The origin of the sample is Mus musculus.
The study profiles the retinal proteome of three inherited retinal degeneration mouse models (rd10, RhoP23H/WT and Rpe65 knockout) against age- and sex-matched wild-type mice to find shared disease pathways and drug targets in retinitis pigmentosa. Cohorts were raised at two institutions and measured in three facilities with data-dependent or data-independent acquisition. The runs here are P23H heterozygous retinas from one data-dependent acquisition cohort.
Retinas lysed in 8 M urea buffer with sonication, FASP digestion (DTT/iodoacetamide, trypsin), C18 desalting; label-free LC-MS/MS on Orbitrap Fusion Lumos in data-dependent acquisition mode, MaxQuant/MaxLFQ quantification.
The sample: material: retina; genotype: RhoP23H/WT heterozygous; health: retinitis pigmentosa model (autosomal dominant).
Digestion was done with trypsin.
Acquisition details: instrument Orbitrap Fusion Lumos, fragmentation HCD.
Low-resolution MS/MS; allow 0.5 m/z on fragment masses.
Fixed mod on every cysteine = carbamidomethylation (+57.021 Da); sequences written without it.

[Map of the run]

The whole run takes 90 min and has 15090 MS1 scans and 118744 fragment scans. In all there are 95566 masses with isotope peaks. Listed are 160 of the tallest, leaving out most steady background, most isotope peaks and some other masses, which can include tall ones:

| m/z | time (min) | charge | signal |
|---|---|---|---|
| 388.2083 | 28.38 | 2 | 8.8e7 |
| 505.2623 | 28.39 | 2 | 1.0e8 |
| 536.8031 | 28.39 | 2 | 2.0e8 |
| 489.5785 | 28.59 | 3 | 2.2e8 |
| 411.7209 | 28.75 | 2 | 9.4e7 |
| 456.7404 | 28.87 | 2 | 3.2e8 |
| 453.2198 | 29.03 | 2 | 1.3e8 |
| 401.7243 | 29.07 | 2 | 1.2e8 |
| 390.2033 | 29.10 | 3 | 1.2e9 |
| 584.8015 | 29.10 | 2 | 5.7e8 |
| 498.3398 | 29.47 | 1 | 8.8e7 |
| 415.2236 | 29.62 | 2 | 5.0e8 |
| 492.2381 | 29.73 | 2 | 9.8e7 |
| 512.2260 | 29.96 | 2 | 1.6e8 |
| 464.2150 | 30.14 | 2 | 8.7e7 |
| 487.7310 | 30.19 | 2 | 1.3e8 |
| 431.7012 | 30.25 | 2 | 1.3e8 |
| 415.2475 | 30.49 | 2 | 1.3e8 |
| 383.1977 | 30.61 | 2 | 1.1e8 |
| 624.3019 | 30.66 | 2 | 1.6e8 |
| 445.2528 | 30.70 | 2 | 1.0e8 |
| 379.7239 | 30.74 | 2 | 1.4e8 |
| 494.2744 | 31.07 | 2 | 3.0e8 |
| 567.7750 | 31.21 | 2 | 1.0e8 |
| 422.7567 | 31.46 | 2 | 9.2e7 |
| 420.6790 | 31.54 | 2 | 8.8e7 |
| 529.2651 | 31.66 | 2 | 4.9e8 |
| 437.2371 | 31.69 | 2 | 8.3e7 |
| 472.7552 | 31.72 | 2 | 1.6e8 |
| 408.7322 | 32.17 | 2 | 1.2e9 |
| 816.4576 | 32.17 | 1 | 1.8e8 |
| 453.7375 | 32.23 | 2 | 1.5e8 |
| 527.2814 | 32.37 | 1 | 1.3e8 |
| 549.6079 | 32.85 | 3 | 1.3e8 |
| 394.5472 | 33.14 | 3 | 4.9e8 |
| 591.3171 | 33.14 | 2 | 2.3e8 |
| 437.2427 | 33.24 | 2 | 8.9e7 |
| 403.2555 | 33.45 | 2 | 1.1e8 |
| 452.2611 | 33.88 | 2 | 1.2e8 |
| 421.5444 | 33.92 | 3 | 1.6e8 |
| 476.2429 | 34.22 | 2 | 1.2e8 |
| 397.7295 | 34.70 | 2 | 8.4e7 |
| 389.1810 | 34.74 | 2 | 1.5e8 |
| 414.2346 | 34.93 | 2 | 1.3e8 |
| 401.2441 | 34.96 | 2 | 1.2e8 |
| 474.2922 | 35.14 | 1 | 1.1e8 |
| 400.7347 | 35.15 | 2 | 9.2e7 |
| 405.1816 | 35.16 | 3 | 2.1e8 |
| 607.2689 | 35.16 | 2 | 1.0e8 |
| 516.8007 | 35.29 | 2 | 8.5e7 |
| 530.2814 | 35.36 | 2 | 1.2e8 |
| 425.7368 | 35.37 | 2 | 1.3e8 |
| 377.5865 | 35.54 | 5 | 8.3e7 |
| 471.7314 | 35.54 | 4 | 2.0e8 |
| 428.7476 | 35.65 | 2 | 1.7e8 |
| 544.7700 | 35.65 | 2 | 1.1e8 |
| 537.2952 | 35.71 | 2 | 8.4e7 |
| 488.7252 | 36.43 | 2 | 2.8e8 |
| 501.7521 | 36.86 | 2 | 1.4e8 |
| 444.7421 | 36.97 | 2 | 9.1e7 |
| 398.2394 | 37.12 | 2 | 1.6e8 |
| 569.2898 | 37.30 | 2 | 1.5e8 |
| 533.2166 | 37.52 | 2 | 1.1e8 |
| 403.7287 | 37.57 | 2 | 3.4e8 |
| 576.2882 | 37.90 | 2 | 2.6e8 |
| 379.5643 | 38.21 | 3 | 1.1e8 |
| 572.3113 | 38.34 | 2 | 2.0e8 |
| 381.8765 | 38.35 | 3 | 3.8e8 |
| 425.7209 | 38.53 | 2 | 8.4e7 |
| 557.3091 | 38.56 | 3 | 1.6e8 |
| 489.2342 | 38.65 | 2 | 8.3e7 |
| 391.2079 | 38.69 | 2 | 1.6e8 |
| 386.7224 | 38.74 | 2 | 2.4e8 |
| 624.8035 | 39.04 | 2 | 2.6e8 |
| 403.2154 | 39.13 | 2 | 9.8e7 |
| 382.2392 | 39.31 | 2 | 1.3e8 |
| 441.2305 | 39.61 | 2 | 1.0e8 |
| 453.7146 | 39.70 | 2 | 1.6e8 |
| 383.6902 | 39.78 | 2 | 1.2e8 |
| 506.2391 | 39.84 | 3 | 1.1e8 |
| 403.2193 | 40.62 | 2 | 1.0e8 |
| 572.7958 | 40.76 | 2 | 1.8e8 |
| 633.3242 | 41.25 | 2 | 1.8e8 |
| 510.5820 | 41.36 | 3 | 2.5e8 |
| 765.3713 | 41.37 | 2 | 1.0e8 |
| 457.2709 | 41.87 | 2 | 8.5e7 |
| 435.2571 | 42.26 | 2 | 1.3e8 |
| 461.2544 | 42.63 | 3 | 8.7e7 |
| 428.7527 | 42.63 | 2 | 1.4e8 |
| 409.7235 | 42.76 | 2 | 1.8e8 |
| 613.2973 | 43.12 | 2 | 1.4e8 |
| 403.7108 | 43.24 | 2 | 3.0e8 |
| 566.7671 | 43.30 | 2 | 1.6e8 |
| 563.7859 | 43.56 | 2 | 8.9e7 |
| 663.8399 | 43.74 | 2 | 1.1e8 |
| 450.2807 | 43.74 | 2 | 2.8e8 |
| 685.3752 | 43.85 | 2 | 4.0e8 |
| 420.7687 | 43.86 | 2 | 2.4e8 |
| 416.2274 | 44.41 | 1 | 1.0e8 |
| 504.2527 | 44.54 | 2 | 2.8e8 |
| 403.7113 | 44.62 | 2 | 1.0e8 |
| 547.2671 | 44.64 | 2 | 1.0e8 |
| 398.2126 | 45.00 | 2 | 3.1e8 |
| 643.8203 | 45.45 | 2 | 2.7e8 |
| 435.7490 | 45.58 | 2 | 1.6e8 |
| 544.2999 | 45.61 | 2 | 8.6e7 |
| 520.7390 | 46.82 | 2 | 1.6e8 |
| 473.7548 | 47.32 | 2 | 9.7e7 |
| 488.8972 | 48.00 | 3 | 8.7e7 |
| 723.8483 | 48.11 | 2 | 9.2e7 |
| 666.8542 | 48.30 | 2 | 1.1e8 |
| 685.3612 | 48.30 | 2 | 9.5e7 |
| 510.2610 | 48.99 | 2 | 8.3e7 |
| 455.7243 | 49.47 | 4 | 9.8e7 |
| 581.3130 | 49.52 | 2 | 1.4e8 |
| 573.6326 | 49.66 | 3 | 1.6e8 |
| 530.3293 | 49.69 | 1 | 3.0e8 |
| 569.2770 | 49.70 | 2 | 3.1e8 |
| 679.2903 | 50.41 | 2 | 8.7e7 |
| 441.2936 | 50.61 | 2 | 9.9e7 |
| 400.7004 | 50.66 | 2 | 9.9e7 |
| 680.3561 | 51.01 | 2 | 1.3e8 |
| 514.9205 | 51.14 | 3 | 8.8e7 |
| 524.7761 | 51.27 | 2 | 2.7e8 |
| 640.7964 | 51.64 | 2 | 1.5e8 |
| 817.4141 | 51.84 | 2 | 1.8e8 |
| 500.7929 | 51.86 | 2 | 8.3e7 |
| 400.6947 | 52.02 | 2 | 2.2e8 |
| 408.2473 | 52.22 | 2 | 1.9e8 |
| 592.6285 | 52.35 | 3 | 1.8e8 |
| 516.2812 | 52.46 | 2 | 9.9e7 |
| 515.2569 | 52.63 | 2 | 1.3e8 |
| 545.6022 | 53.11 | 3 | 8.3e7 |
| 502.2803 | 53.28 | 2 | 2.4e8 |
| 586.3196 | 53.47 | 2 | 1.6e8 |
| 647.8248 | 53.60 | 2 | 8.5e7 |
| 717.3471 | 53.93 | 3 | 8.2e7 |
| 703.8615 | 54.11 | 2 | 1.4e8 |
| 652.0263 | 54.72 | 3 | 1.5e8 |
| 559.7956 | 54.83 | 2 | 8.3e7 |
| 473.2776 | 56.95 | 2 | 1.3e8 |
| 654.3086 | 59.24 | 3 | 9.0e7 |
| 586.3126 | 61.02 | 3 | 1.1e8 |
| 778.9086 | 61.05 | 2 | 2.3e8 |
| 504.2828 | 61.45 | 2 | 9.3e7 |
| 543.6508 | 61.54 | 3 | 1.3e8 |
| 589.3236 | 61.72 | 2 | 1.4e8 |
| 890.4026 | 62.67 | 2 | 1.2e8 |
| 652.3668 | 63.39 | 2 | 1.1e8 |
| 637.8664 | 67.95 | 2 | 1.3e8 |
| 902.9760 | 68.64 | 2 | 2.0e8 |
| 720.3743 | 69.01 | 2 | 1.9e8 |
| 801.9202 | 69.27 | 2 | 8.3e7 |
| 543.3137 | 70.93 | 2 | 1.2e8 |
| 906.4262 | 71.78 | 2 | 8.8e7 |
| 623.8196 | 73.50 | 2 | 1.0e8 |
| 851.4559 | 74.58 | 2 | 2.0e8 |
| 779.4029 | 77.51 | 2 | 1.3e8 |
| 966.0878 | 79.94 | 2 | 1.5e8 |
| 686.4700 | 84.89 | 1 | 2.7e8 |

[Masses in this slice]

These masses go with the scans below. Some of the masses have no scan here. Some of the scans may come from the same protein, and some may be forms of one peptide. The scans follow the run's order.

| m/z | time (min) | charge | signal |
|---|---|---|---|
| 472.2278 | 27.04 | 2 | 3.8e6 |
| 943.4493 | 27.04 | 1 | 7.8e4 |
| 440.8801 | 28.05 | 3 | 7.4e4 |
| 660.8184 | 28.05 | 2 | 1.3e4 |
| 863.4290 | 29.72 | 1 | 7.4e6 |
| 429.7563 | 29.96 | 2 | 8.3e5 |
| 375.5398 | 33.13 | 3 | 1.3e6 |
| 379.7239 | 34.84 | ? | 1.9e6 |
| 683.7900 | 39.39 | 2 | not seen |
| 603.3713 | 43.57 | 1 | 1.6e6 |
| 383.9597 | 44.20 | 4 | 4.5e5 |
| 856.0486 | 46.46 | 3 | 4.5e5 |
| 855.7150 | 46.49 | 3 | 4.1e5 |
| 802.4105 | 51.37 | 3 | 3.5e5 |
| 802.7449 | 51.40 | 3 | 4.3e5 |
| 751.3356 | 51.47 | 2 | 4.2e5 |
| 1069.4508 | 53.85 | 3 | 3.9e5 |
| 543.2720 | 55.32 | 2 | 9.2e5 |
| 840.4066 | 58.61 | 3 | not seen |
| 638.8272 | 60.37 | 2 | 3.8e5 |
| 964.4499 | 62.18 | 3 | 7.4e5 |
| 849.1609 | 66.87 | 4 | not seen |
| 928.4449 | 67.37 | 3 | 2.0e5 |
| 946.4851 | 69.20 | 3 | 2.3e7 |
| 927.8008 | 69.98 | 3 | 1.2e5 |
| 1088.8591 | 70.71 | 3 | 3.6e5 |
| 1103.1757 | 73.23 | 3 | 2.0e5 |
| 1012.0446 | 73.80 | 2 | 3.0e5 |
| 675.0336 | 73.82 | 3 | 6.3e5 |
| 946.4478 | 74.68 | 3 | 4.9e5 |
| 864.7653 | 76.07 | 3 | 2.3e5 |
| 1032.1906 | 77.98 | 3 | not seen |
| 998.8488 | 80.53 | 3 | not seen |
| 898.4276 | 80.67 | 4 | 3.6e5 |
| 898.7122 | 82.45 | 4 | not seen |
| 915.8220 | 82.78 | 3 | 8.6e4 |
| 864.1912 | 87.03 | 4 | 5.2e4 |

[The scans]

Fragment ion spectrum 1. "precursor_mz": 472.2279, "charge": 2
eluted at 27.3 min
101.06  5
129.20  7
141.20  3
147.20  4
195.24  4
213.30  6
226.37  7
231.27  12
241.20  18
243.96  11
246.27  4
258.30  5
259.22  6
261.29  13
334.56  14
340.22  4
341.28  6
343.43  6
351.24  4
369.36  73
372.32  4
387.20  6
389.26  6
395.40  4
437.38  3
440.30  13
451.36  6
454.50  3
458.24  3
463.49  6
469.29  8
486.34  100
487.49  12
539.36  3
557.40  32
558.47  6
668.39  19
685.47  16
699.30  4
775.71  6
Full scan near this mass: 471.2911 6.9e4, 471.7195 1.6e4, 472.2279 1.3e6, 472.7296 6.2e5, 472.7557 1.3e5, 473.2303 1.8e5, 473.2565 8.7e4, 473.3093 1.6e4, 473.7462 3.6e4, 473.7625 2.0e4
Assignments: 147.20 [y1 +K], 261.29 [y2 +N], 389.26 [y3 +Q], 486.34 [y4 +P], 243.96 [y4++], 557.40 [y5 +A], 685.47 [y6 +Q], 343.43 [y6++], 259.22 [b2 +EE], 387.20 [b3 +Q], 458.24 [b4 +A], 129.20 [y1-H2O], 372.32 [y3-NH3], 469.29 [y4-NH3], 539.36 [y5-H2O], 668.39 [y6-NH3], 241.20 [b2-H2O], 369.36 [b3-H2O], 440.30 [b4-H2O], 231.27 [a2], 463.49 [p-H2O++], 487.49 [y4 13C], 558.47 [y5 13C]
Peptide: EEQAPQNK
Assignment confidence: 99%

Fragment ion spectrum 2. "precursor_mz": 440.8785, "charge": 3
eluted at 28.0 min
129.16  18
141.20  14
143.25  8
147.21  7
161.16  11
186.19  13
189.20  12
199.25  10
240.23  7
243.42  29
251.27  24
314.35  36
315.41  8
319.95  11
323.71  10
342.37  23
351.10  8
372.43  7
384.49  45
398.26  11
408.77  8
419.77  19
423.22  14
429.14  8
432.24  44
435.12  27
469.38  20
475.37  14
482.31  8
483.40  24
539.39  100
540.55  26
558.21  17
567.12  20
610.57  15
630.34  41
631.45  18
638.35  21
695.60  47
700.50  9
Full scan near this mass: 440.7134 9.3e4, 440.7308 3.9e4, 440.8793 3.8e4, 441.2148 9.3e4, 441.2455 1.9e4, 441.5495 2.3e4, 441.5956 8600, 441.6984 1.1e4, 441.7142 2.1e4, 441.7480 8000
Assignments: 147.21 [y1 +K], 469.38 [y4 +PPK], 700.50 [y7 +SGS], 351.10 [y7++], 567.12 [y11++], 610.57 [y12++ +S], 189.20 [b2 +TS], 475.37 [b10++], 161.16 [a2], 435.12 [p-H2O+++]
Peptide: TSEDTSSGSPPKK
Assignment confidence: 98%

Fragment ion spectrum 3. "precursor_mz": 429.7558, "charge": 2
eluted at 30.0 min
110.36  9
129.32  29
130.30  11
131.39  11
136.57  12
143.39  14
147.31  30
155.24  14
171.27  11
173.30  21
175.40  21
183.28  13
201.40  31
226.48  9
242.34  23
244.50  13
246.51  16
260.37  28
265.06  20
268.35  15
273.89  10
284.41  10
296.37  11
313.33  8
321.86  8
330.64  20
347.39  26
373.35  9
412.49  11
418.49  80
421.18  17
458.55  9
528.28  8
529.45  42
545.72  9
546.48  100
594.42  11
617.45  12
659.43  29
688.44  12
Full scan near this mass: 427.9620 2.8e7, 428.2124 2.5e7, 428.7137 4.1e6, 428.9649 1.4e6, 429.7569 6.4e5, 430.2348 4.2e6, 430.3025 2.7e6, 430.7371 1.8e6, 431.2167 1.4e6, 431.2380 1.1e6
Assignments: 147.31 [y1 +K], 260.37 [y2 +L], 347.39 [y3 +S], 546.48 [y6 +AAG], 273.89 [y6++], 617.45 [y7 +A], 688.44 [y8 +A], 171.27 [b2 +AV], 242.34 [b3 +A], 313.33 [b4 +A], 129.32 [y1-H2O], 529.45 [y6-NH3], 421.18 [p-H2O++]
Peptide: AVAAAAGSLK
Assignment confidence: 75%

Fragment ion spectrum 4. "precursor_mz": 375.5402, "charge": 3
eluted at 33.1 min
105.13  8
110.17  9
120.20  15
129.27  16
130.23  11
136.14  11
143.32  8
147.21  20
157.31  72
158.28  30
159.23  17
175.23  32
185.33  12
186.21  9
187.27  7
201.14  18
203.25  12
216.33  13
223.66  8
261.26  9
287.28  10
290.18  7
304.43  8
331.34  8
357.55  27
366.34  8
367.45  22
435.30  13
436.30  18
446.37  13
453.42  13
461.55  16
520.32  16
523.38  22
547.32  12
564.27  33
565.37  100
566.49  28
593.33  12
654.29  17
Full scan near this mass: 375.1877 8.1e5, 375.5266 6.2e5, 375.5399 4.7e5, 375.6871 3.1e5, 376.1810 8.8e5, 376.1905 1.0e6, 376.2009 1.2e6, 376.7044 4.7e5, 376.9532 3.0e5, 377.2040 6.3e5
Assignments: 147.21 [y1 +K], 446.37 [y4 +DAL], 223.66 [y4++], 157.31 [b2++ +RR], 110.17 [H immonium]
Peptide: RRGGGGHDALK isolated at M+1
Assignment confidence: 70%

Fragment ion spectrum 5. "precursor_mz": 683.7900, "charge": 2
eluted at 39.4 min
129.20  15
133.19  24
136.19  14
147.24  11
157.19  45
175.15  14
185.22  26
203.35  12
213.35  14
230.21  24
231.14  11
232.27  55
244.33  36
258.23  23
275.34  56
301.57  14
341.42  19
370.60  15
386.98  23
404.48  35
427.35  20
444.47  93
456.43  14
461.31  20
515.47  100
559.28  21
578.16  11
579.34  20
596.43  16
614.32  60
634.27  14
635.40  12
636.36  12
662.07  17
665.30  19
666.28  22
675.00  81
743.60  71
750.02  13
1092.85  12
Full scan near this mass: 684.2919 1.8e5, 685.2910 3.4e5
Assignments: 175.15 [y1 +R], 232.27 [y2 +G], 444.47 [y4 +PD], 515.47 [y5 +A], 614.32 [y6 +V], 743.60 [y7 +E], 1092.85 [y10 +EGY], 275.34 [b2 +CN], 404.48 [b3 +E], 461.31 [b4 +G], 157.19 [y1-H2O], 427.35 [y4-NH3], 258.23 [b2-NH3], 133.19 [a1], 596.43 [a5 or y6-H2O], 675.00 [p-H2O++], 136.19 [Y immonium]
Peptide: CNEGYEVAPDGR
Assignment confidence: 99%

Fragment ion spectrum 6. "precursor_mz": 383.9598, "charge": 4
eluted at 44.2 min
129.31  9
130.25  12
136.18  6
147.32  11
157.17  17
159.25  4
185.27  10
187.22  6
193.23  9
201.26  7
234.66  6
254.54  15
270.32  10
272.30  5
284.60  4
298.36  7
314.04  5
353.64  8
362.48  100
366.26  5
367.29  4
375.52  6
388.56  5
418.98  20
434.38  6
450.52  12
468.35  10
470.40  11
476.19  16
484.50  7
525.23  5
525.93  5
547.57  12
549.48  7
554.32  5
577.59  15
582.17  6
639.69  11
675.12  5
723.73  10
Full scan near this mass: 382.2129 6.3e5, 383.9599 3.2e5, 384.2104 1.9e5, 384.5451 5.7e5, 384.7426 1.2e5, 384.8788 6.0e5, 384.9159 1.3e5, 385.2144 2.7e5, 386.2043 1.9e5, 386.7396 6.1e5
Assignments: 298.36 [y5++], 582.17 [y12++], 201.26 [b2 +AE], 272.30 [b3 +A], 468.35 [b5 +VP], 362.48 [b8++ +ASP], 577.59 [y5-H2O]
Peptide: AEAVPASPASGLGLHR
Assignment confidence: 60%
Alternatives: ALADLVHSHIQSNK [20%]

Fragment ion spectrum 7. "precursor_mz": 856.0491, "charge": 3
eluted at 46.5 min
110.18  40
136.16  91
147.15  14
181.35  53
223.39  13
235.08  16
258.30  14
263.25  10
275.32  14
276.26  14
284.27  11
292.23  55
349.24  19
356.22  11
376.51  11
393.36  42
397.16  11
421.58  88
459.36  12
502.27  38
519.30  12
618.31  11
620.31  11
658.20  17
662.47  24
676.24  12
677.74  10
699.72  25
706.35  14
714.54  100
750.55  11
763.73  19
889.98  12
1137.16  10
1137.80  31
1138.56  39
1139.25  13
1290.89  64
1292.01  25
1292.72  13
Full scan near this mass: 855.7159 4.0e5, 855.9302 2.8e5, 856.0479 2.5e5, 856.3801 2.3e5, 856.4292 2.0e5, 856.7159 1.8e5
Assignments: 519.30 [y4], 620.31 [y5 +T], 763.73 [y14++], 1137.80 [y21++], 292.23 [b2 +YQ], 349.24 [b3 +G], 502.27 [y4-NH3], 1138.56 [b21-H2O++], 706.35 [b13++ or y19+++], 110.18 [H immonium], 136.16 [Y immonium]
Peptide: YQGTDCALMVSANQHPATTCSPR isolated at M+1
Assignment confidence: 50%
Alternatives: YQGTDCALMVSAN(deam)QHPATTCSPR [5%]; YQGTDCALMVSANQ(deam)HPATTCSPR [5%]

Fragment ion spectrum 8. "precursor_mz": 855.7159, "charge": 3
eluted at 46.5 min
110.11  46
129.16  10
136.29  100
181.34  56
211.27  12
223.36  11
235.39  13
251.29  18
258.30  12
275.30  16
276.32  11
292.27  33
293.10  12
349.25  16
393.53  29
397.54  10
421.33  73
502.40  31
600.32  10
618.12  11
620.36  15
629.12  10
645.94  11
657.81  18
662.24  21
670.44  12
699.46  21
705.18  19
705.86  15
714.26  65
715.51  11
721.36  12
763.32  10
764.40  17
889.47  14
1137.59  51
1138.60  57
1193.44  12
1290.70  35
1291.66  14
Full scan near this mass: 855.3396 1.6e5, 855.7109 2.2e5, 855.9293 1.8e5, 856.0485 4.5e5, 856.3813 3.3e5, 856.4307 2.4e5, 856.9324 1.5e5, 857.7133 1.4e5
Assignments: 620.36 [y5], 721.36 [y6 +T], 889.47 [y8 +PA], 670.44 [y12++], 714.26 [y13++ +S], 763.32 [y14++ +V], 1137.59 [y21++], 292.27 [b2 +YQ], 349.25 [b3 +G], 275.30 [b2-NH3], 1138.60 [b21-H2O++], 110.11 [H immonium], 136.29 [Y immonium]
Peptide: YQGTDCALMVSANQHPATTCSPR
Assignment confidence: 90%

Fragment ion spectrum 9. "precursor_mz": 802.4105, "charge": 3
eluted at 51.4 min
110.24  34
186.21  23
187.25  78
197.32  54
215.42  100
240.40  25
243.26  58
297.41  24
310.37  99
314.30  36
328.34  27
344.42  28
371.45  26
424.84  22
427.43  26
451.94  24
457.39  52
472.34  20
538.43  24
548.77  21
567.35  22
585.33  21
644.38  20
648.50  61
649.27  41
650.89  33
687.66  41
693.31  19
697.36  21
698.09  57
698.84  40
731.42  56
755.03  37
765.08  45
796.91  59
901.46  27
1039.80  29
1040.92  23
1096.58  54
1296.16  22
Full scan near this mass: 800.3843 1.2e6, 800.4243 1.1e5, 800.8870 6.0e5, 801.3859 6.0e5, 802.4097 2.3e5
Assignments: 901.46 [y9], 648.50 [y13++], 698.09 [y14++ +V], 1039.80 [y20++], 731.42 [y21+++ +L], 765.08 [y22+++ +T], 215.42 [b2 +LT], 328.34 [b3 +L], 457.39 [b4 +E], 585.33 [b5 +Q], 197.32 [b2-H2O], 310.37 [b3-H2O], 567.35 [b5-H2O], 187.25 [a2], 110.24 [H immonium]
Peptide: LTLEQGQQLVAEGHPGANQASTR
Assignment confidence: 90%

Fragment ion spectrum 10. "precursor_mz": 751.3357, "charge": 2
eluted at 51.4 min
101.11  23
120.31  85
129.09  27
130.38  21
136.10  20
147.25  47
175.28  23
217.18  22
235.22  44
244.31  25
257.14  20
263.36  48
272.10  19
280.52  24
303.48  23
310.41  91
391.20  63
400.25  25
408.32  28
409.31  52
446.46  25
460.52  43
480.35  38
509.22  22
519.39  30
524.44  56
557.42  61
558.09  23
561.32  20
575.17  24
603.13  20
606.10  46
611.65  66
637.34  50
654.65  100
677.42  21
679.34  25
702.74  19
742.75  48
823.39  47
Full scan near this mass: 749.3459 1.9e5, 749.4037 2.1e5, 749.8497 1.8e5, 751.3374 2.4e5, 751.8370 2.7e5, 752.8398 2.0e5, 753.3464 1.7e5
Assignments: 147.25 [y1 +K], 310.41 [y2 +Y], 409.31 [y3 +V], 524.44 [y4 +D], 637.34 [y5 +L], 823.39 [y7 +GE], 263.36 [b2 +FD], 391.20 [b3 +Q], 519.39 [b4 +Q], 679.34 [b5 +C], 129.09 [y1-H2O], 235.22 [a2], 742.75 [p-H2O++], 136.10 [Y immonium]
Peptide: FDQQCGELDVYK
Assignment confidence: 99%

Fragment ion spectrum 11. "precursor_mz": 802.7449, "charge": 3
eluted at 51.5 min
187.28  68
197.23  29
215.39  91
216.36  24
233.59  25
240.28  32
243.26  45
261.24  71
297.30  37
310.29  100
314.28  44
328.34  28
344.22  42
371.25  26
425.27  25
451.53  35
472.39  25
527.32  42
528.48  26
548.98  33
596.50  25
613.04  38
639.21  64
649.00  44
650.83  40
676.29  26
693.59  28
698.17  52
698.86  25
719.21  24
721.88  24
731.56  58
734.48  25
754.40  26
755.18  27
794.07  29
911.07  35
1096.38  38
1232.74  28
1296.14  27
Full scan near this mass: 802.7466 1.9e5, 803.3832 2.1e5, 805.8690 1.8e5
Assignments: 676.29 [y6], 451.53 [y9++ +PGA], 613.04 [y12++ +EGH], 698.17 [y14++ +VA], 754.40 [y15++ +L], 911.07 [y18++ +GQQ], 693.59 [y20+++ +EQ], 1096.38 [y21++ +L], 328.34 [b3 +LTL], 197.23 [b2-H2O], 310.29 [b3-H2O], 187.28 [a2]
Peptide: LTLEQGQQLVAEGHPGANQASTR isolated at M+1
Assignment confidence: 60%
Alternatives: LTLEQGQQLVAEGHPGAN(deam)QASTR [5%]; LTLEQGQQLVAEGHPGANQ(deam)ASTR [5%]

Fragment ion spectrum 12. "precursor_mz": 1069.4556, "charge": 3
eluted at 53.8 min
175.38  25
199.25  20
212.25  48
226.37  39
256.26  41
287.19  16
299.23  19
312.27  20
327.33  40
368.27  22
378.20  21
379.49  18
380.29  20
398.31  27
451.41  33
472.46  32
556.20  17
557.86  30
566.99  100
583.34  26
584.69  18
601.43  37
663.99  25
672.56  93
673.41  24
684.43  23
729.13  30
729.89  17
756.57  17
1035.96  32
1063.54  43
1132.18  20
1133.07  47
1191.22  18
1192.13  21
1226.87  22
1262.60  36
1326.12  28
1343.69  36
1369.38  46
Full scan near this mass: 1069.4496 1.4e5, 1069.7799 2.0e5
Assignments: 175.38 [y1 +R], 312.27 [y2 +H], 472.46 [y3 +C], 601.43 [y4 +E], 566.99 [y9++], 1343.69 [y11 +PN], 672.56 [y11++], 729.13 [y12++ +L], 1369.38 [y26++], 199.25 [b2 +TP], 256.26 [b3 +G], 327.33 [b4 +A], 398.31 [b5 +A], 684.43 [b9], 583.34 [y4-H2O], 380.29 [b5-H2O], 451.41 [b6-H2O], 299.23 [a4], 1063.54 [p-H2O+++]
Peptide: TPGAAASGAAAASEDGSCGCLPNPGTFEECHR isolated at M+1
Assignment confidence: 75%

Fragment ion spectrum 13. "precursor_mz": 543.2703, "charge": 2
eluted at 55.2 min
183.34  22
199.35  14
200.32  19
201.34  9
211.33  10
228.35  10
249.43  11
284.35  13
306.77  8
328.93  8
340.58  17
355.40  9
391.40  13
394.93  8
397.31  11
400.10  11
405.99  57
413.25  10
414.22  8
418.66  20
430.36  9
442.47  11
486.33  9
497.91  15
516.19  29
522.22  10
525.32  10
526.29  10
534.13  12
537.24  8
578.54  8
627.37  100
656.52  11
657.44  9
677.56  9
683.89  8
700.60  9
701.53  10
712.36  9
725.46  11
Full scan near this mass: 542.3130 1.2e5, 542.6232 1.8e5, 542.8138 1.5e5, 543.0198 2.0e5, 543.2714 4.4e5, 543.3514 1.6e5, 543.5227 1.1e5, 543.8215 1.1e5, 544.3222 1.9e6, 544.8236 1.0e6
Assignments: 328.93 [b3 +QEA], 405.99 [y8-H2O++], 534.13 [p-H2O++]
Peptide: QEAGAQQPTR
Assignment confidence: 90%

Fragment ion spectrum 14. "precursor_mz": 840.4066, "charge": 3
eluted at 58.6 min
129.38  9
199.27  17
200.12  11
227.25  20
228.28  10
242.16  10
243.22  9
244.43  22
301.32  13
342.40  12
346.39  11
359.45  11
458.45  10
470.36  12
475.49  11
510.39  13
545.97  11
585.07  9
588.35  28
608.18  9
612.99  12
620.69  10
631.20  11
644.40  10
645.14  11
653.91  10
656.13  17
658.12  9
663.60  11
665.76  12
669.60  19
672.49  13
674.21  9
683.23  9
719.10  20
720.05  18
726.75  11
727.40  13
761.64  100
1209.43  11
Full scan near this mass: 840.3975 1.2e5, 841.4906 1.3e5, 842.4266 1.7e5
Assignments: 346.39 [y3 +QAK], 475.49 [y4 +E], 672.49 [b11++], 663.60 [b11-H2O++], 727.40 [b13-H2O++], 588.35 [y5 or y11++]
Peptide: VKDQEEELDEQAGSIQMLEQAK isolated at M+1
Assignment confidence: 85%

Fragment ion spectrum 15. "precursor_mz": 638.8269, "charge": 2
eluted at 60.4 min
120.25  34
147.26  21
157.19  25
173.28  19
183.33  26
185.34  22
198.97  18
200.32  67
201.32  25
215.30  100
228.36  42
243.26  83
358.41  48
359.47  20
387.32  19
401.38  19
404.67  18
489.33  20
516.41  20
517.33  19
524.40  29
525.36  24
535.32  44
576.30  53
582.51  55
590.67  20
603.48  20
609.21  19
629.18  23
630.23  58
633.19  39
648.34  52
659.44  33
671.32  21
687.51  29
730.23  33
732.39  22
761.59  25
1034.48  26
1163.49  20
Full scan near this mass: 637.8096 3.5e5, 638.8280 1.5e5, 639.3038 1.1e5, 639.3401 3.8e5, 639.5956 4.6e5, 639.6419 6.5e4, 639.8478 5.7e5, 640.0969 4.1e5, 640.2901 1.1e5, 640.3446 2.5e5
Assignments: 147.26 [y1 +K], 535.32 [y4 +CLD], 648.34 [y5 +L], 761.59 [y6 +I], 1034.48 [y9 +DAS], 1163.49 [y10 +E], 582.51 [y10++], 243.26 [b2 +LE], 358.41 [b3 +D], 516.41 [b5 +AS], 629.18 [b6 +I], 215.30 [a2], 401.38 [a4], 630.23 [p-H2O++]
Peptide: LEDASILCLDK
Assignment confidence: 99%

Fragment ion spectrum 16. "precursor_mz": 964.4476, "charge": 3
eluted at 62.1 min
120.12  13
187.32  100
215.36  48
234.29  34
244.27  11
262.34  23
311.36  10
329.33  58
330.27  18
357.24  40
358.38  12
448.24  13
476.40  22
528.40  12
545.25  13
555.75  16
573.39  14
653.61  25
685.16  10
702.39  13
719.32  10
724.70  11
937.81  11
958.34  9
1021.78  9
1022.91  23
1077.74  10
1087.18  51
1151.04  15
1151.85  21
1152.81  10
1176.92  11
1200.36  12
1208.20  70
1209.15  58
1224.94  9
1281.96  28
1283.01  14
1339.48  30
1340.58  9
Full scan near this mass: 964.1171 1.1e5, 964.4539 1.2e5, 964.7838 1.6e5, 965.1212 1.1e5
Assignments: 357.24 [y3 +PLK], 653.61 [y6 +PAQ], 1022.91 [y18++], 1087.18 [y19++ +E], 1151.85 [y20++ +E], 1281.96 [y22++ +FN], 1339.48 [y23++ +N], 215.36 [b2 +TL], 329.33 [b3 +N], 476.40 [b4 +F], 719.32 [b6 +NE], 311.36 [b3-H2O], 573.39 [b5-NH3], 187.32 [a2], 120.12 [F immonium], 358.38 [y3 13C]
Peptide: TLNFNEEGDAEEAM(ox)VDN(deam)WRPAQPLK
Assignment confidence: 40%
Alternatives: TLNFNEEGDAEEAM(ox)VDNWRPAQPLK isolated at M+1 [30%]; TLNFNEEGDAEEAM(ox)VDNWRPAQ(deam)PLK [10%]

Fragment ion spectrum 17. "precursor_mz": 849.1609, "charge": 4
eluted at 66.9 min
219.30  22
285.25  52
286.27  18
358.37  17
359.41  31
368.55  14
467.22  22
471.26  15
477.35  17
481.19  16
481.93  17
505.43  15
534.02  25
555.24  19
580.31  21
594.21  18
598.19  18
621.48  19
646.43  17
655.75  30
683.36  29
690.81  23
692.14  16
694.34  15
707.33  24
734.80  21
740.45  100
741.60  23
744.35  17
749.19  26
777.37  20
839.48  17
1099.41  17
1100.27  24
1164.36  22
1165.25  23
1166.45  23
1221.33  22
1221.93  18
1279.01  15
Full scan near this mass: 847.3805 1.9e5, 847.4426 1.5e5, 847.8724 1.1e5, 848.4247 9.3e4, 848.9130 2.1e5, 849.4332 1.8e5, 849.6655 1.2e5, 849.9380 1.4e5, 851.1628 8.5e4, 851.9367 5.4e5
Assignments: 555.24 [y5], 683.36 [y6 +Q], 740.45 [y7 +G], 839.48 [y8 +V], 1099.41 [y20++], 285.25 [b2 +FH], 477.35 [b8++], 534.02 [b9++ +L], 598.19 [b10++ +E], 655.75 [b11++ +D], 749.19 [b13++ +AD], 1221.33 [b21++], 1164.36 [y21++ or b20++], 741.60 [y7 13C]
Peptide: FHEFHSPALEDADFDNKPMVLLVGQYSTGK isolated at M+1
Assignment confidence: 75%
Alternatives: FHEFHSPALEDADFDN(deam)KPMVLLVGQYSTGK [10%]

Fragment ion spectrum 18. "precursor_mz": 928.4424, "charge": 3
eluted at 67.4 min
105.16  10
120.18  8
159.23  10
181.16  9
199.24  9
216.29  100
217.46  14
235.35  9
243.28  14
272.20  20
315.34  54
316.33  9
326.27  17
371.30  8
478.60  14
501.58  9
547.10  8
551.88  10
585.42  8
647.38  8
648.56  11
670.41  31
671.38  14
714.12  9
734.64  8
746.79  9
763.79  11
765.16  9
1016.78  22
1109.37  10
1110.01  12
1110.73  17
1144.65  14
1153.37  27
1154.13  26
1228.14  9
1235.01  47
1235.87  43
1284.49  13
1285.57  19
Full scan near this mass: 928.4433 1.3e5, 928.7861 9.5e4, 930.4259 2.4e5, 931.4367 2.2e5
Assignments: 272.20 [y2 +PR], 371.30 [y3 +V], 670.41 [y6 +PTT], 1110.01 [y20++], 1235.01 [y22++ +YS], 216.29 [b2 +SQ], 315.34 [b3 +V], 478.60 [b4 +Y], 1110.73 [b10], 1144.65 [y21-H2O++], 199.24 [b2-NH3], 120.18 [F immonium], 159.23 [W immonium], 671.38 [y6 13C]
Peptide: SQVYSWGSNTFGQ(deam)LGHSEFPTTVPR
Assignment confidence: 25%
Alternatives: SQVYSWGSN(deam)TFGQLGHSEFPTTVPR [15%]

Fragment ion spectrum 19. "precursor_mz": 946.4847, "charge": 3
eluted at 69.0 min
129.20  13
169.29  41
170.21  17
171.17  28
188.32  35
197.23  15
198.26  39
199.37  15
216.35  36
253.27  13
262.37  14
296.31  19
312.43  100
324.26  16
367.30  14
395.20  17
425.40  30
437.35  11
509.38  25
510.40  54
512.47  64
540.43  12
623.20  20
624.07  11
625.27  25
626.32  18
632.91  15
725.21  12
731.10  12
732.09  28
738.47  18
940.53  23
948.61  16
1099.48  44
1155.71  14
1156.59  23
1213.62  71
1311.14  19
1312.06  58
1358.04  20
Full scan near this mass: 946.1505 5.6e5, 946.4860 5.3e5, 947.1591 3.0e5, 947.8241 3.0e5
Assignments: 262.37 [y2 +DK], 425.40 [y3 +Y], 512.47 [y4 +S], 625.27 [y5 +I], 948.61 [y8 +PLL], 1358.04 [y12], 1099.48 [y20++], 1155.71 [y21++ +I], 1311.14 [y24++ +PVD], 216.35 [b2 +QS], 129.20 [y1-H2O], 198.26 [b2-H2O], 296.31 [b3-NH3], 509.38 [b5-H2O], 510.40 [b5-NH3], 188.32 [a2], 738.47 [y6 or b7-NH3], 940.53 [p-H2O+++]
Peptide: QSPVDIDTATAQHDPALQPLLISYDK isolated at M+1
Assignment confidence: 80%

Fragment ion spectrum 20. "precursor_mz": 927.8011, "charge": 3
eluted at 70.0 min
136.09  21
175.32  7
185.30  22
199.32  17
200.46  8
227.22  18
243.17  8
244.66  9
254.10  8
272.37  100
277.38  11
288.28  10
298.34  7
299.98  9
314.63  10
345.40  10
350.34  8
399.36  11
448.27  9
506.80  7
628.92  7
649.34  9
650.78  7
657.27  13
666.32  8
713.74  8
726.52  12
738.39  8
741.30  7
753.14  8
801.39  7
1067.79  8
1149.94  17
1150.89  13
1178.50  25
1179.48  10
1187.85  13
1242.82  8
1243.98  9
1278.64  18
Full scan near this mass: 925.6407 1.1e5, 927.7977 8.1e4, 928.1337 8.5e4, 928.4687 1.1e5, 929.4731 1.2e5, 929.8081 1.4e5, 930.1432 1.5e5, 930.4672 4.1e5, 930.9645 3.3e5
Assignments: none
Peptide: no confident match

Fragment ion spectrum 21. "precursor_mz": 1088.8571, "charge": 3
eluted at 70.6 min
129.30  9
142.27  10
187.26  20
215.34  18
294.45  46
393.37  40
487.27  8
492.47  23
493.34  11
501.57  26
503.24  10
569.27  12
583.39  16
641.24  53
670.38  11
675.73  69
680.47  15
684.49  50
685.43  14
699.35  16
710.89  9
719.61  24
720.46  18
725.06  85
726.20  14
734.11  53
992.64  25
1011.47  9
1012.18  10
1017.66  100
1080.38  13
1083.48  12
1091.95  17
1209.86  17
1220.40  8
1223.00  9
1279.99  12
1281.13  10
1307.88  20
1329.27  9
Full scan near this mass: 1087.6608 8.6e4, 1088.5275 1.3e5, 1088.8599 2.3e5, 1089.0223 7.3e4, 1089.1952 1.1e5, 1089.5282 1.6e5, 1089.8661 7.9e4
Assignments: 294.45 [y2 +FK], 393.37 [y3 +V], 492.47 [y4 +V], 719.61 [y6 +QV], 992.64 [y9 +GDT], 1307.88 [y12 +SEV], 215.34 [b2 +LT], 1223.00 [b22++], 129.30 [y1-H2O], 187.26 [a2], 1091.95 [y19++ or y10]
Peptide: LTPPVQEEMGHCDSVYLSEVGDTQVVVFK isolated at M+1
Assignment confidence: 75%
Alternatives: LTPPVQ(deam)EEMGHCDSVYLSEVGDTQVVVFK [10%]

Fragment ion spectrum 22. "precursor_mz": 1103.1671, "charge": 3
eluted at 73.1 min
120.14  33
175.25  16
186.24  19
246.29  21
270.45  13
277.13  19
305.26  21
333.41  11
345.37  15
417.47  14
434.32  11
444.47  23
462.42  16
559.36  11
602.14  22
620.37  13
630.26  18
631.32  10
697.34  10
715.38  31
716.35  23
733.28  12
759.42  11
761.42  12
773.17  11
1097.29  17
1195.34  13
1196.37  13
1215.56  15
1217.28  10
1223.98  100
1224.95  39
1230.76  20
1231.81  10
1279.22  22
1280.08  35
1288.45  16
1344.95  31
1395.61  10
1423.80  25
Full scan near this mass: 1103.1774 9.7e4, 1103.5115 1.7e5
Assignments: 175.25 [y1 +R], 246.29 [y2 +A], 345.37 [y3 +V], 444.47 [y4 +V], 1230.76 [y11], 773.17 [y15++], 1195.34 [y23++], 1223.98 [y24++ +G], 1288.45 [y25++ +Q(deam)], 1344.95 [y26++ +L], 1395.61 [y27++ +T], 186.24 [b3 +GGA], 333.41 [b4 +F], 462.42 [b5 +E], 620.37 [b7 +GT], 1279.22 [y25-H2O++], 715.38 [b8-H2O], 305.26 [a4], 434.32 [a5], 1423.80 [y28++ or b29-H2O++], 1097.29 [p-H2O+++], 120.14 [F immonium], 1231.81 [y11 13C]
Peptide: GGAFEGTLQ(deam)GPFGHGYGEGAGEGIDDAEWVVAR
Assignment confidence: 30%
Alternatives: GGAFEGTLQGPFGHGYGEGAGEGIDDAEWVVAR isolated at M+1 [5%]

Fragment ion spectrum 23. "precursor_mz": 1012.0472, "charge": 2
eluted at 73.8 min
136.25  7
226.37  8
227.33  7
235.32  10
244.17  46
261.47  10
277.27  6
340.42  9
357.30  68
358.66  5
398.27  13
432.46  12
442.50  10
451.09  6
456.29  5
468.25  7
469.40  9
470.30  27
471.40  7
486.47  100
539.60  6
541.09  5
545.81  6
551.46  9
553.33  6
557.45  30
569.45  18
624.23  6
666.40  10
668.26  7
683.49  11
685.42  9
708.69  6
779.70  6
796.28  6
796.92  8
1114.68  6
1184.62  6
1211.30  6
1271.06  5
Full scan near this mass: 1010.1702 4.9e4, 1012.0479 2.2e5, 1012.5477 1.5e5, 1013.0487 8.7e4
Relative to scan 1, this peptide measures about 1079.64 Da heavier. Shared peaks include scan 1's y2, y4, y5 and y6.
Assignments: 261.47 [y2 +NK], 486.47 [y4 +PQ], 557.45 [y5 +A], 685.42 [y6 +Q], 1114.68 [y9 +K(carb)EE], 244.17 [b2 +DQ], 357.30 [b3 +L], 470.30 [b4 +I], 569.45 [b5 +V], 683.49 [b6 +N], 541.09 [b9++ +LLK(carb)], 469.40 [y4-NH3], 340.42 [b3-NH3], 551.46 [b5-H2O], 666.40 [b6-NH3], 442.50 [a4], 471.40 [b4 13C]
Peptide: DQLIVNLLK(carb)EEQAPQNK
Assignment confidence: 85%

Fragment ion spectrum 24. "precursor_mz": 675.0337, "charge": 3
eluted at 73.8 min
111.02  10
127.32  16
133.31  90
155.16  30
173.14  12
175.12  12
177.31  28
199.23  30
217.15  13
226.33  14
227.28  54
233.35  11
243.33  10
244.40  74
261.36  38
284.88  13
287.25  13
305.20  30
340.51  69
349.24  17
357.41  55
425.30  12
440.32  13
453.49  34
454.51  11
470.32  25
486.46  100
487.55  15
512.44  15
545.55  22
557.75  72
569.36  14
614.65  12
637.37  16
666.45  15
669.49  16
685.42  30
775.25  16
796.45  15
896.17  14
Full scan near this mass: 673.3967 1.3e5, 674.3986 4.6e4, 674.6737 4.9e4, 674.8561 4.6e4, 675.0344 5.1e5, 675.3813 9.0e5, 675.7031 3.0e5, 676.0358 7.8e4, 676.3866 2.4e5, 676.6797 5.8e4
Same neutral mass as scan 23, at another charge and at about the same time. The peaks in common include scan 23's b2, b3, b4, b5, y2, y4 and y6.
Assignments: 261.36 [y2 +NK], 486.46 [y4 +PQ], 685.42 [y6 +QA], 614.65 [y10++], 244.40 [b2 +DQ], 357.41 [b3 +L], 470.32 [b4 +I], 569.36 [b5 +V], 243.33 [y2-H2O], 226.33 [b2-H2O], 227.28 [b2-NH3], 453.49 [b4-NH3], 666.45 [b6-NH3], 557.75 [y9++ or y5], 796.45 [b7 or y7-H2O], 669.49 [p-H2O+++], 454.51 [b4-NH3 13C], 487.55 [y4 13C]
Peptide: DQLIVNLLK(carb)EEQAPQNK
Assignment confidence: 85%

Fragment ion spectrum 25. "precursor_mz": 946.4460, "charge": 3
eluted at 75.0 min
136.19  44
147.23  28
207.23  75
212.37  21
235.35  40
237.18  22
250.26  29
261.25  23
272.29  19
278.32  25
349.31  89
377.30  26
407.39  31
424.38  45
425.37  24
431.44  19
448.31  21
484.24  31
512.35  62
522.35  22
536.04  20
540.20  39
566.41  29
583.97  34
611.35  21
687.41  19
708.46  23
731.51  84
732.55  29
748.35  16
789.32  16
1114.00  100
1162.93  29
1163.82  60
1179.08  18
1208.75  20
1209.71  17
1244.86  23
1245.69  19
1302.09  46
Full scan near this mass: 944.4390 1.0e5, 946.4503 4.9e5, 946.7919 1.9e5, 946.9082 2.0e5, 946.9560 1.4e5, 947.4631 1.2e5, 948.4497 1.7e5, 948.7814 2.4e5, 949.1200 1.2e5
Assignments: 147.23 [y1 +K], 261.25 [y2 +N], 424.38 [y3 +Y], 1114.00 [y19++], 1163.82 [y20++ +V], 1302.09 [y22++ +NY], 235.35 [b2 +AY], 349.31 [b3 +N], 512.35 [b4 +Y], 611.35 [b5 +V], 687.41 [b12++], 207.23 [a2], 136.19 [Y immonium]
Peptide: AYNYVAQEVDGYHAFQ(deam)TLTQIYNK
Assignment confidence: 35%
Alternatives: AYNYVAQ(deam)EVDGYHAFQTLTQIYNK [30%]; AYNYVAQEVDGYHAFQTLTQ(deam)IYNK [15%]

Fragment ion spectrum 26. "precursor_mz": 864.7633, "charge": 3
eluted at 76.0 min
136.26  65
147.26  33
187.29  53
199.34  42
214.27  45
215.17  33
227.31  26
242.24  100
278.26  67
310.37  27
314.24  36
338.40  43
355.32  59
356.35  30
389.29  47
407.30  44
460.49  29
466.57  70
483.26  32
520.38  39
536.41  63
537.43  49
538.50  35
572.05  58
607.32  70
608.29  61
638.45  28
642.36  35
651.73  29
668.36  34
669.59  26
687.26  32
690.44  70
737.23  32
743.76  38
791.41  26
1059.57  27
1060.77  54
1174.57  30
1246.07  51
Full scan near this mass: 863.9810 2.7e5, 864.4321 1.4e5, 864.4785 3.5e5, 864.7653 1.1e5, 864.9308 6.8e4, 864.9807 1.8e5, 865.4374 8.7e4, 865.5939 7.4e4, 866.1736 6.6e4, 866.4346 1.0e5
Assignments: 147.26 [y1 +K], 278.26 [y2 +M], 407.30 [y3 +E], 520.38 [y4 +L], 690.44 [y6 +GL], 791.41 [y7 +T], 460.49 [y8++ +Q], 1174.57 [y21++], 638.45 [b7], 572.05 [b11++], 607.32 [b12++ +A], 687.26 [b13++ +C], 136.26 [Y immonium]
Peptide: AATTGHVIDIYACALDQTGLLEMK isolated at M+1
Assignment confidence: 80%
Alternatives: AATTGHVIDIYACALDQ(deam)TGLLEMK [10%]

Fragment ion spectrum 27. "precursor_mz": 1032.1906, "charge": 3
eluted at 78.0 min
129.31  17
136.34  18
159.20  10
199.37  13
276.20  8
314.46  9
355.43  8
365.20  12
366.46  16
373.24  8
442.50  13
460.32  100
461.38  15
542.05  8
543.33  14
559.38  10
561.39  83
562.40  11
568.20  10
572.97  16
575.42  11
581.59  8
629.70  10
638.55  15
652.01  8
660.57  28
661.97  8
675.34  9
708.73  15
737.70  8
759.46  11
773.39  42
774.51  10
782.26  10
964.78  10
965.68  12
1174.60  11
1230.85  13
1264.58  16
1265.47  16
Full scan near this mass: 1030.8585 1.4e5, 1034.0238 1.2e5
Assignments: 276.20 [y2 +EK], 460.32 [y4 +PS], 561.39 [y5 +T], 660.57 [y6 +V], 773.39 [y7 +I], 1230.85 [y11], 355.43 [b3 +KIL], 638.55 [b12++], 782.26 [b15++ +ASE], 129.31 [y1-H2O], 543.33 [y5-H2O], 136.34 [Y immonium], 159.20 [W immonium], 461.38 [y4 13C], 562.40 [y5 13C], 774.51 [y7 13C]
Peptide: KILGQEGDASYLASEISTWDGVIVTPSEK isolated at M+1
Assignment confidence: 75%
Alternatives: KILGQ(deam)EGDASYLASEISTWDGVIVTPSEK [10%]

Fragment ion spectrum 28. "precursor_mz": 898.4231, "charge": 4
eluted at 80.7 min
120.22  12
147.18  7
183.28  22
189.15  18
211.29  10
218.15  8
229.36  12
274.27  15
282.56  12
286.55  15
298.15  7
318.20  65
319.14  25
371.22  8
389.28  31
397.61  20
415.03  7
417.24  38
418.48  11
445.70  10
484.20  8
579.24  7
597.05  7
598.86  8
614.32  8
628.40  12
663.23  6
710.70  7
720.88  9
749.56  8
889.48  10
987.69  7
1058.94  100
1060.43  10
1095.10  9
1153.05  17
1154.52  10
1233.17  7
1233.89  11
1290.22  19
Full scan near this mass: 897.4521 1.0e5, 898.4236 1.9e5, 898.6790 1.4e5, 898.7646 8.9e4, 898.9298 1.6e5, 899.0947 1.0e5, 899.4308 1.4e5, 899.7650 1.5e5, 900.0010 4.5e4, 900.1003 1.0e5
Assignments: 147.18 [y1 +K], 218.15 [y2 +A], 1153.05 [y21++], 1233.17 [y22++ +C], 1058.94 [y29+++], 189.15 [b2 +MG], 318.20 [b3 +E], 417.24 [b4 +V], 614.32 [y6-H2O], 1154.52 [y11-NH3], 389.28 [a4], 120.22 [F immonium]
Peptide: MGEVPLADSILCDGLTDAFHNYHMGITAEN(deam)VAK
Assignment confidence: 35%
Alternatives: MGEVPLADSILCDGLTDAFHN(deam)YHMGITAENVAK [35%]; MGEVPLADSILCDGLTDAFHNYHMGITAENVAK isolated at M+1 [5%]

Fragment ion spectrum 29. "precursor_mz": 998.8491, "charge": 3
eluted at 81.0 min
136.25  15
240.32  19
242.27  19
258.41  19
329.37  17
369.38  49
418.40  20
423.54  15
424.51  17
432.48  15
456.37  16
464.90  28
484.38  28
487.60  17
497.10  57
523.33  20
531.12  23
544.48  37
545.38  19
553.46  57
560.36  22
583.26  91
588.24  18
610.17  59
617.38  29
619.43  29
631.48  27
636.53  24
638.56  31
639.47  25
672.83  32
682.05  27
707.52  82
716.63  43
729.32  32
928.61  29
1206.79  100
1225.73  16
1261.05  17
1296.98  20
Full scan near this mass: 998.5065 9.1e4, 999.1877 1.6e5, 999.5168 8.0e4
Assignments: 560.36 [y4], 617.38 [y5 +G], 716.63 [y6 +V], 928.61 [y8 +PD], 464.90 [y8++], 631.48 [y11++ +YGL], 583.26 [b5], 553.46 [b10++], 638.56 [b12++ +IG], 682.05 [b13++ +S], 729.32 [b14-H2O++], 136.25 [Y immonium]
Peptide: VPEEQPPNTLIGSLAADYGLPDVGHLYK isolated at M+1
Assignment confidence: 75%
Alternatives: VPEEQPPN(deam)TLIGSLAADYGLPDVGHLYK [10%]

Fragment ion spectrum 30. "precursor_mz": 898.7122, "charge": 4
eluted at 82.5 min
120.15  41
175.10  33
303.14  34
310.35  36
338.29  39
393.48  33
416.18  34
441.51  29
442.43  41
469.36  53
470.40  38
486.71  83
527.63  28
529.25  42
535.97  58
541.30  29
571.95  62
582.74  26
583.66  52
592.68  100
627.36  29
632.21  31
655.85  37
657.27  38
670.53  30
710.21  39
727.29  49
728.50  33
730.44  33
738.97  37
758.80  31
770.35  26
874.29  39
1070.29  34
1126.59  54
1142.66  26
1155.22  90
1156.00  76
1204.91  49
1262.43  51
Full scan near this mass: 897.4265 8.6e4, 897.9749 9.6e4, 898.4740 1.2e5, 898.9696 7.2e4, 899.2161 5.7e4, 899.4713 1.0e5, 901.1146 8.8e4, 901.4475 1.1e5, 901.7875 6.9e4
Assignments: 175.10 [y1 +R], 442.43 [y4 +PGL], 529.25 [y5 +S], 770.35 [y7 +QL], 1126.59 [y21++], 1155.22 [y22++ +G], 1204.91 [y23++ +V], 727.29 [b7], 1070.29 [b10 +FPV], 874.29 [b8 or y25+++], 120.15 [F immonium]
Peptide: QLSPTEAFPVLVGDMDNSGSLNAQVIHQLSPGLR isolated at M+1
Assignment confidence: 80%
Alternatives: Q(deam)LSPTEAFPVLVGDMDNSGSLNAQVIHQLSPGLR [5%]

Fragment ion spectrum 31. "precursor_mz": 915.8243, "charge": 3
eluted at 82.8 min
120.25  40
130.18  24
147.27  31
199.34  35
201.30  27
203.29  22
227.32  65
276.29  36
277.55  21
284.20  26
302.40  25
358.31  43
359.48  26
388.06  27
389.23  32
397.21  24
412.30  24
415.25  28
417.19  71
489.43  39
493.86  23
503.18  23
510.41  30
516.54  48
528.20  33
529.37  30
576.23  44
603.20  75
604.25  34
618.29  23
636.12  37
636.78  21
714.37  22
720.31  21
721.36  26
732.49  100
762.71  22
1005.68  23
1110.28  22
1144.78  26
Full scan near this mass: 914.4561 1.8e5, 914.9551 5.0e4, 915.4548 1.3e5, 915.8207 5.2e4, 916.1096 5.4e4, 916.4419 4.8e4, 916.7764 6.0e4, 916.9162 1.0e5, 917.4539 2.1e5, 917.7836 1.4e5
Assignments: 417.19 [y3 +NQR], 516.54 [y4 +V], 603.20 [y5 +S], 732.49 [y6 +E], 1144.78 [y10], 201.30 [b2 +EA], 415.25 [b4 +TL], 528.20 [b5 +I], 714.37 [y6-H2O], 284.20 [b3-H2O], 397.21 [b4-H2O], 510.41 [b5-H2O], 302.40 [y5++ or b3], 604.25 [y5 13C]
Peptide: EATLILARPDAYSSLGELLESVNQR
Assignment confidence: 90%

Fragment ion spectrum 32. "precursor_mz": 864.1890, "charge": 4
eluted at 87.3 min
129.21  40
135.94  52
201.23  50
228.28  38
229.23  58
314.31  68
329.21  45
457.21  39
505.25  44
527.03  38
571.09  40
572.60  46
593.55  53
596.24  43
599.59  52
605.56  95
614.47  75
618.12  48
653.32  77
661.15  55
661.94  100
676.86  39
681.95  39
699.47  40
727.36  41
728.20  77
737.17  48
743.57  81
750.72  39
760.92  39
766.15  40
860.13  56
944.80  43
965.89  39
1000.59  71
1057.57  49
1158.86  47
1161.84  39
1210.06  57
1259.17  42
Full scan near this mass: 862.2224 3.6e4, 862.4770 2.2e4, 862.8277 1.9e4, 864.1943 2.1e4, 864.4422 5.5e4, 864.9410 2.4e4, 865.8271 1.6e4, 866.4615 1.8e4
Assignments: 593.55 [y5], 965.89 [y17++], 1057.57 [y19++ +LA], 229.23 [b2 +LD], 201.23 [a2], 135.94 [Y immonium]
Peptide: LDTNTSTYLMSLLAN(deam)DTLNIVASDHRPFTTK
Assignment confidence: 15%
Alternatives: LDTNTSTYLMSLLANDTLNIVASDHR(cit)PFTTK [10%]; LDTNTSTYLMSLLANDTLN(deam)IVASDHRPFTTK [5%]; LDTNTSTYLMSLLANDTLNIVASDHRPFTTK isolated at M+1 [5%]

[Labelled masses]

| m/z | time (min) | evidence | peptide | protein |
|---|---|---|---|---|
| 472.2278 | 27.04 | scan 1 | EEQAPQNK | Ldha |
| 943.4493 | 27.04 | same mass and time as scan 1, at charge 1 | EEQAPQNK | Ldha |
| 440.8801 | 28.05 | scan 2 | TSEDTSSGSPPKK | Api5 |
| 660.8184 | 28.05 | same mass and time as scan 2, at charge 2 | TSEDTSSGSPPKK | Api5 |
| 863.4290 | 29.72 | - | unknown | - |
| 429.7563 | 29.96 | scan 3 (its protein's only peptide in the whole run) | AVAAAAGSLK (uncertain) | Elfn1, if the peptide is right (rests on one peptide) |
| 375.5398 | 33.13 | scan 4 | RRGGGGHDALK isolated at M+1 (uncertain) | Fbn1, if the peptide is right |
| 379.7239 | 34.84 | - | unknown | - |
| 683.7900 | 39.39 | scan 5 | CNEGYEVAPDGR | Fbn1 |
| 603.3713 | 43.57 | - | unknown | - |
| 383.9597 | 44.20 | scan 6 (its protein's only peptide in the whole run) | AEAVPASPASGLGLHR (uncertain) | Rfx8, if the peptide is right (rests on one peptide) |
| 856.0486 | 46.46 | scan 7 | YQGTDCALMVSANQHPATTCSPR isolated at M+1 (uncertain) | Oplah, if the peptide is right |
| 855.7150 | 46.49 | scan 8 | YQGTDCALMVSANQHPATTCSPR | Oplah |
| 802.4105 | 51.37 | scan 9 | LTLEQGQQLVAEGHPGANQASTR | Sptbn2 |
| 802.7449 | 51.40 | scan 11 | LTLEQGQQLVAEGHPGANQASTR isolated at M+1 (uncertain) | Sptbn2, if the peptide is right |
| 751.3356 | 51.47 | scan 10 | FDQQCGELDVYK | Gucy1a1 |
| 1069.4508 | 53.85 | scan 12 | TPGAAASGAAAASEDGSCGCLPNPGTFEECHR isolated at M+1 (uncertain) | Tomm40, if the peptide is right |
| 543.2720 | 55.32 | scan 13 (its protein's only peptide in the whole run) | QEAGAQQPTR | Sp140 (rests on one peptide) |
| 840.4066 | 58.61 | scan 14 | VKDQEEELDEQAGSIQMLEQAK isolated at M+1 | Myo18a |
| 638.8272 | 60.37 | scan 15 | LEDASILCLDK | Gucy1a1 |
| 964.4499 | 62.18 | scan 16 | TLNFNEEGDAEEAM(ox)VDN(deam)WRPAQPLK (only a guess) | Ca2, if the peptide is right |
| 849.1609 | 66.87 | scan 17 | FHEFHSPALEDADFDNKPMVLLVGQYSTGK isolated at M+1 (modification uncertain) | Ehd3 (or a close relative) |
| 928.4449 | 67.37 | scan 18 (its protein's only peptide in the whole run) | SQVYSWGSNTFGQ(deam)LGHSEFPTTVPR (only a guess) | Als2, if the peptide is right (rests on one peptide) |
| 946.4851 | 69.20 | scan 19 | QSPVDIDTATAQHDPALQPLLISYDK isolated at M+1 (uncertain) | Ca2, if the peptide is right |
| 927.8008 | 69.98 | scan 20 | unknown | - |
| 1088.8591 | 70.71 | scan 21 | LTPPVQEEMGHCDSVYLSEVGDTQVVVFK isolated at M+1 (uncertain) | Cct8 |
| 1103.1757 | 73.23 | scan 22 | GGAFEGTLQ(deam)GPFGHGYGEGAGEGIDDAEWVVAR (only a guess) | Ehd3, if the peptide is right |
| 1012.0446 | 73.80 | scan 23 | DQLIVNLLK(carb)EEQAPQNK | Ldha |
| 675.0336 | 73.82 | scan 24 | DQLIVNLLK(carb)EEQAPQNK | Ldha |
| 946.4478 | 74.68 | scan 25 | AYNYVAQEVDGYHAFQ(deam)TLTQIYNK (only a guess) | Uggt1, if the peptide is right |
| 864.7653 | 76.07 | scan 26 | AATTGHVIDIYACALDQTGLLEMK isolated at M+1 (uncertain) | Sec23a |
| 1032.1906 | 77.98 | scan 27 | KILGQEGDASYLASEISTWDGVIVTPSEK isolated at M+1 (uncertain) | Ilf2 |
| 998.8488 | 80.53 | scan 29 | VPEEQPPNTLIGSLAADYGLPDVGHLYK isolated at M+1 (uncertain) | Pcdh1 |
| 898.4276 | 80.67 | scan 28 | MGEVPLADSILCDGLTDAFHNYHMGITAEN(deam)VAK (only a guess) | Acat2, if the peptide is right |
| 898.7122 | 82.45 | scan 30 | QLSPTEAFPVLVGDMDNSGSLNAQVIHQLSPGLR isolated at M+1 (uncertain) | Tomm40 |
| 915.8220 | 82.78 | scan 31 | EATLILARPDAYSSLGELLESVNQR | Sphkap |
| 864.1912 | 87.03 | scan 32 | LDTNTSTYLMSLLAN(deam)DTLNIVASDHRPFTTK (only a guess) | Dpysl5, if the peptide is right |

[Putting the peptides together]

- Scans 1, 23 and 24: 2 peptides of L-lactate dehydrogenase A chain (Ldha, P06151). These scans cover residues 6-22 of its 332 residues.
- Scans 10 and 15: 2 peptides of Guanylate cyclase soluble subunit alpha-1 (Gucy1a1, Q9ERL9). These scans cover residues 185-195 and 513-524 of its 691 residues.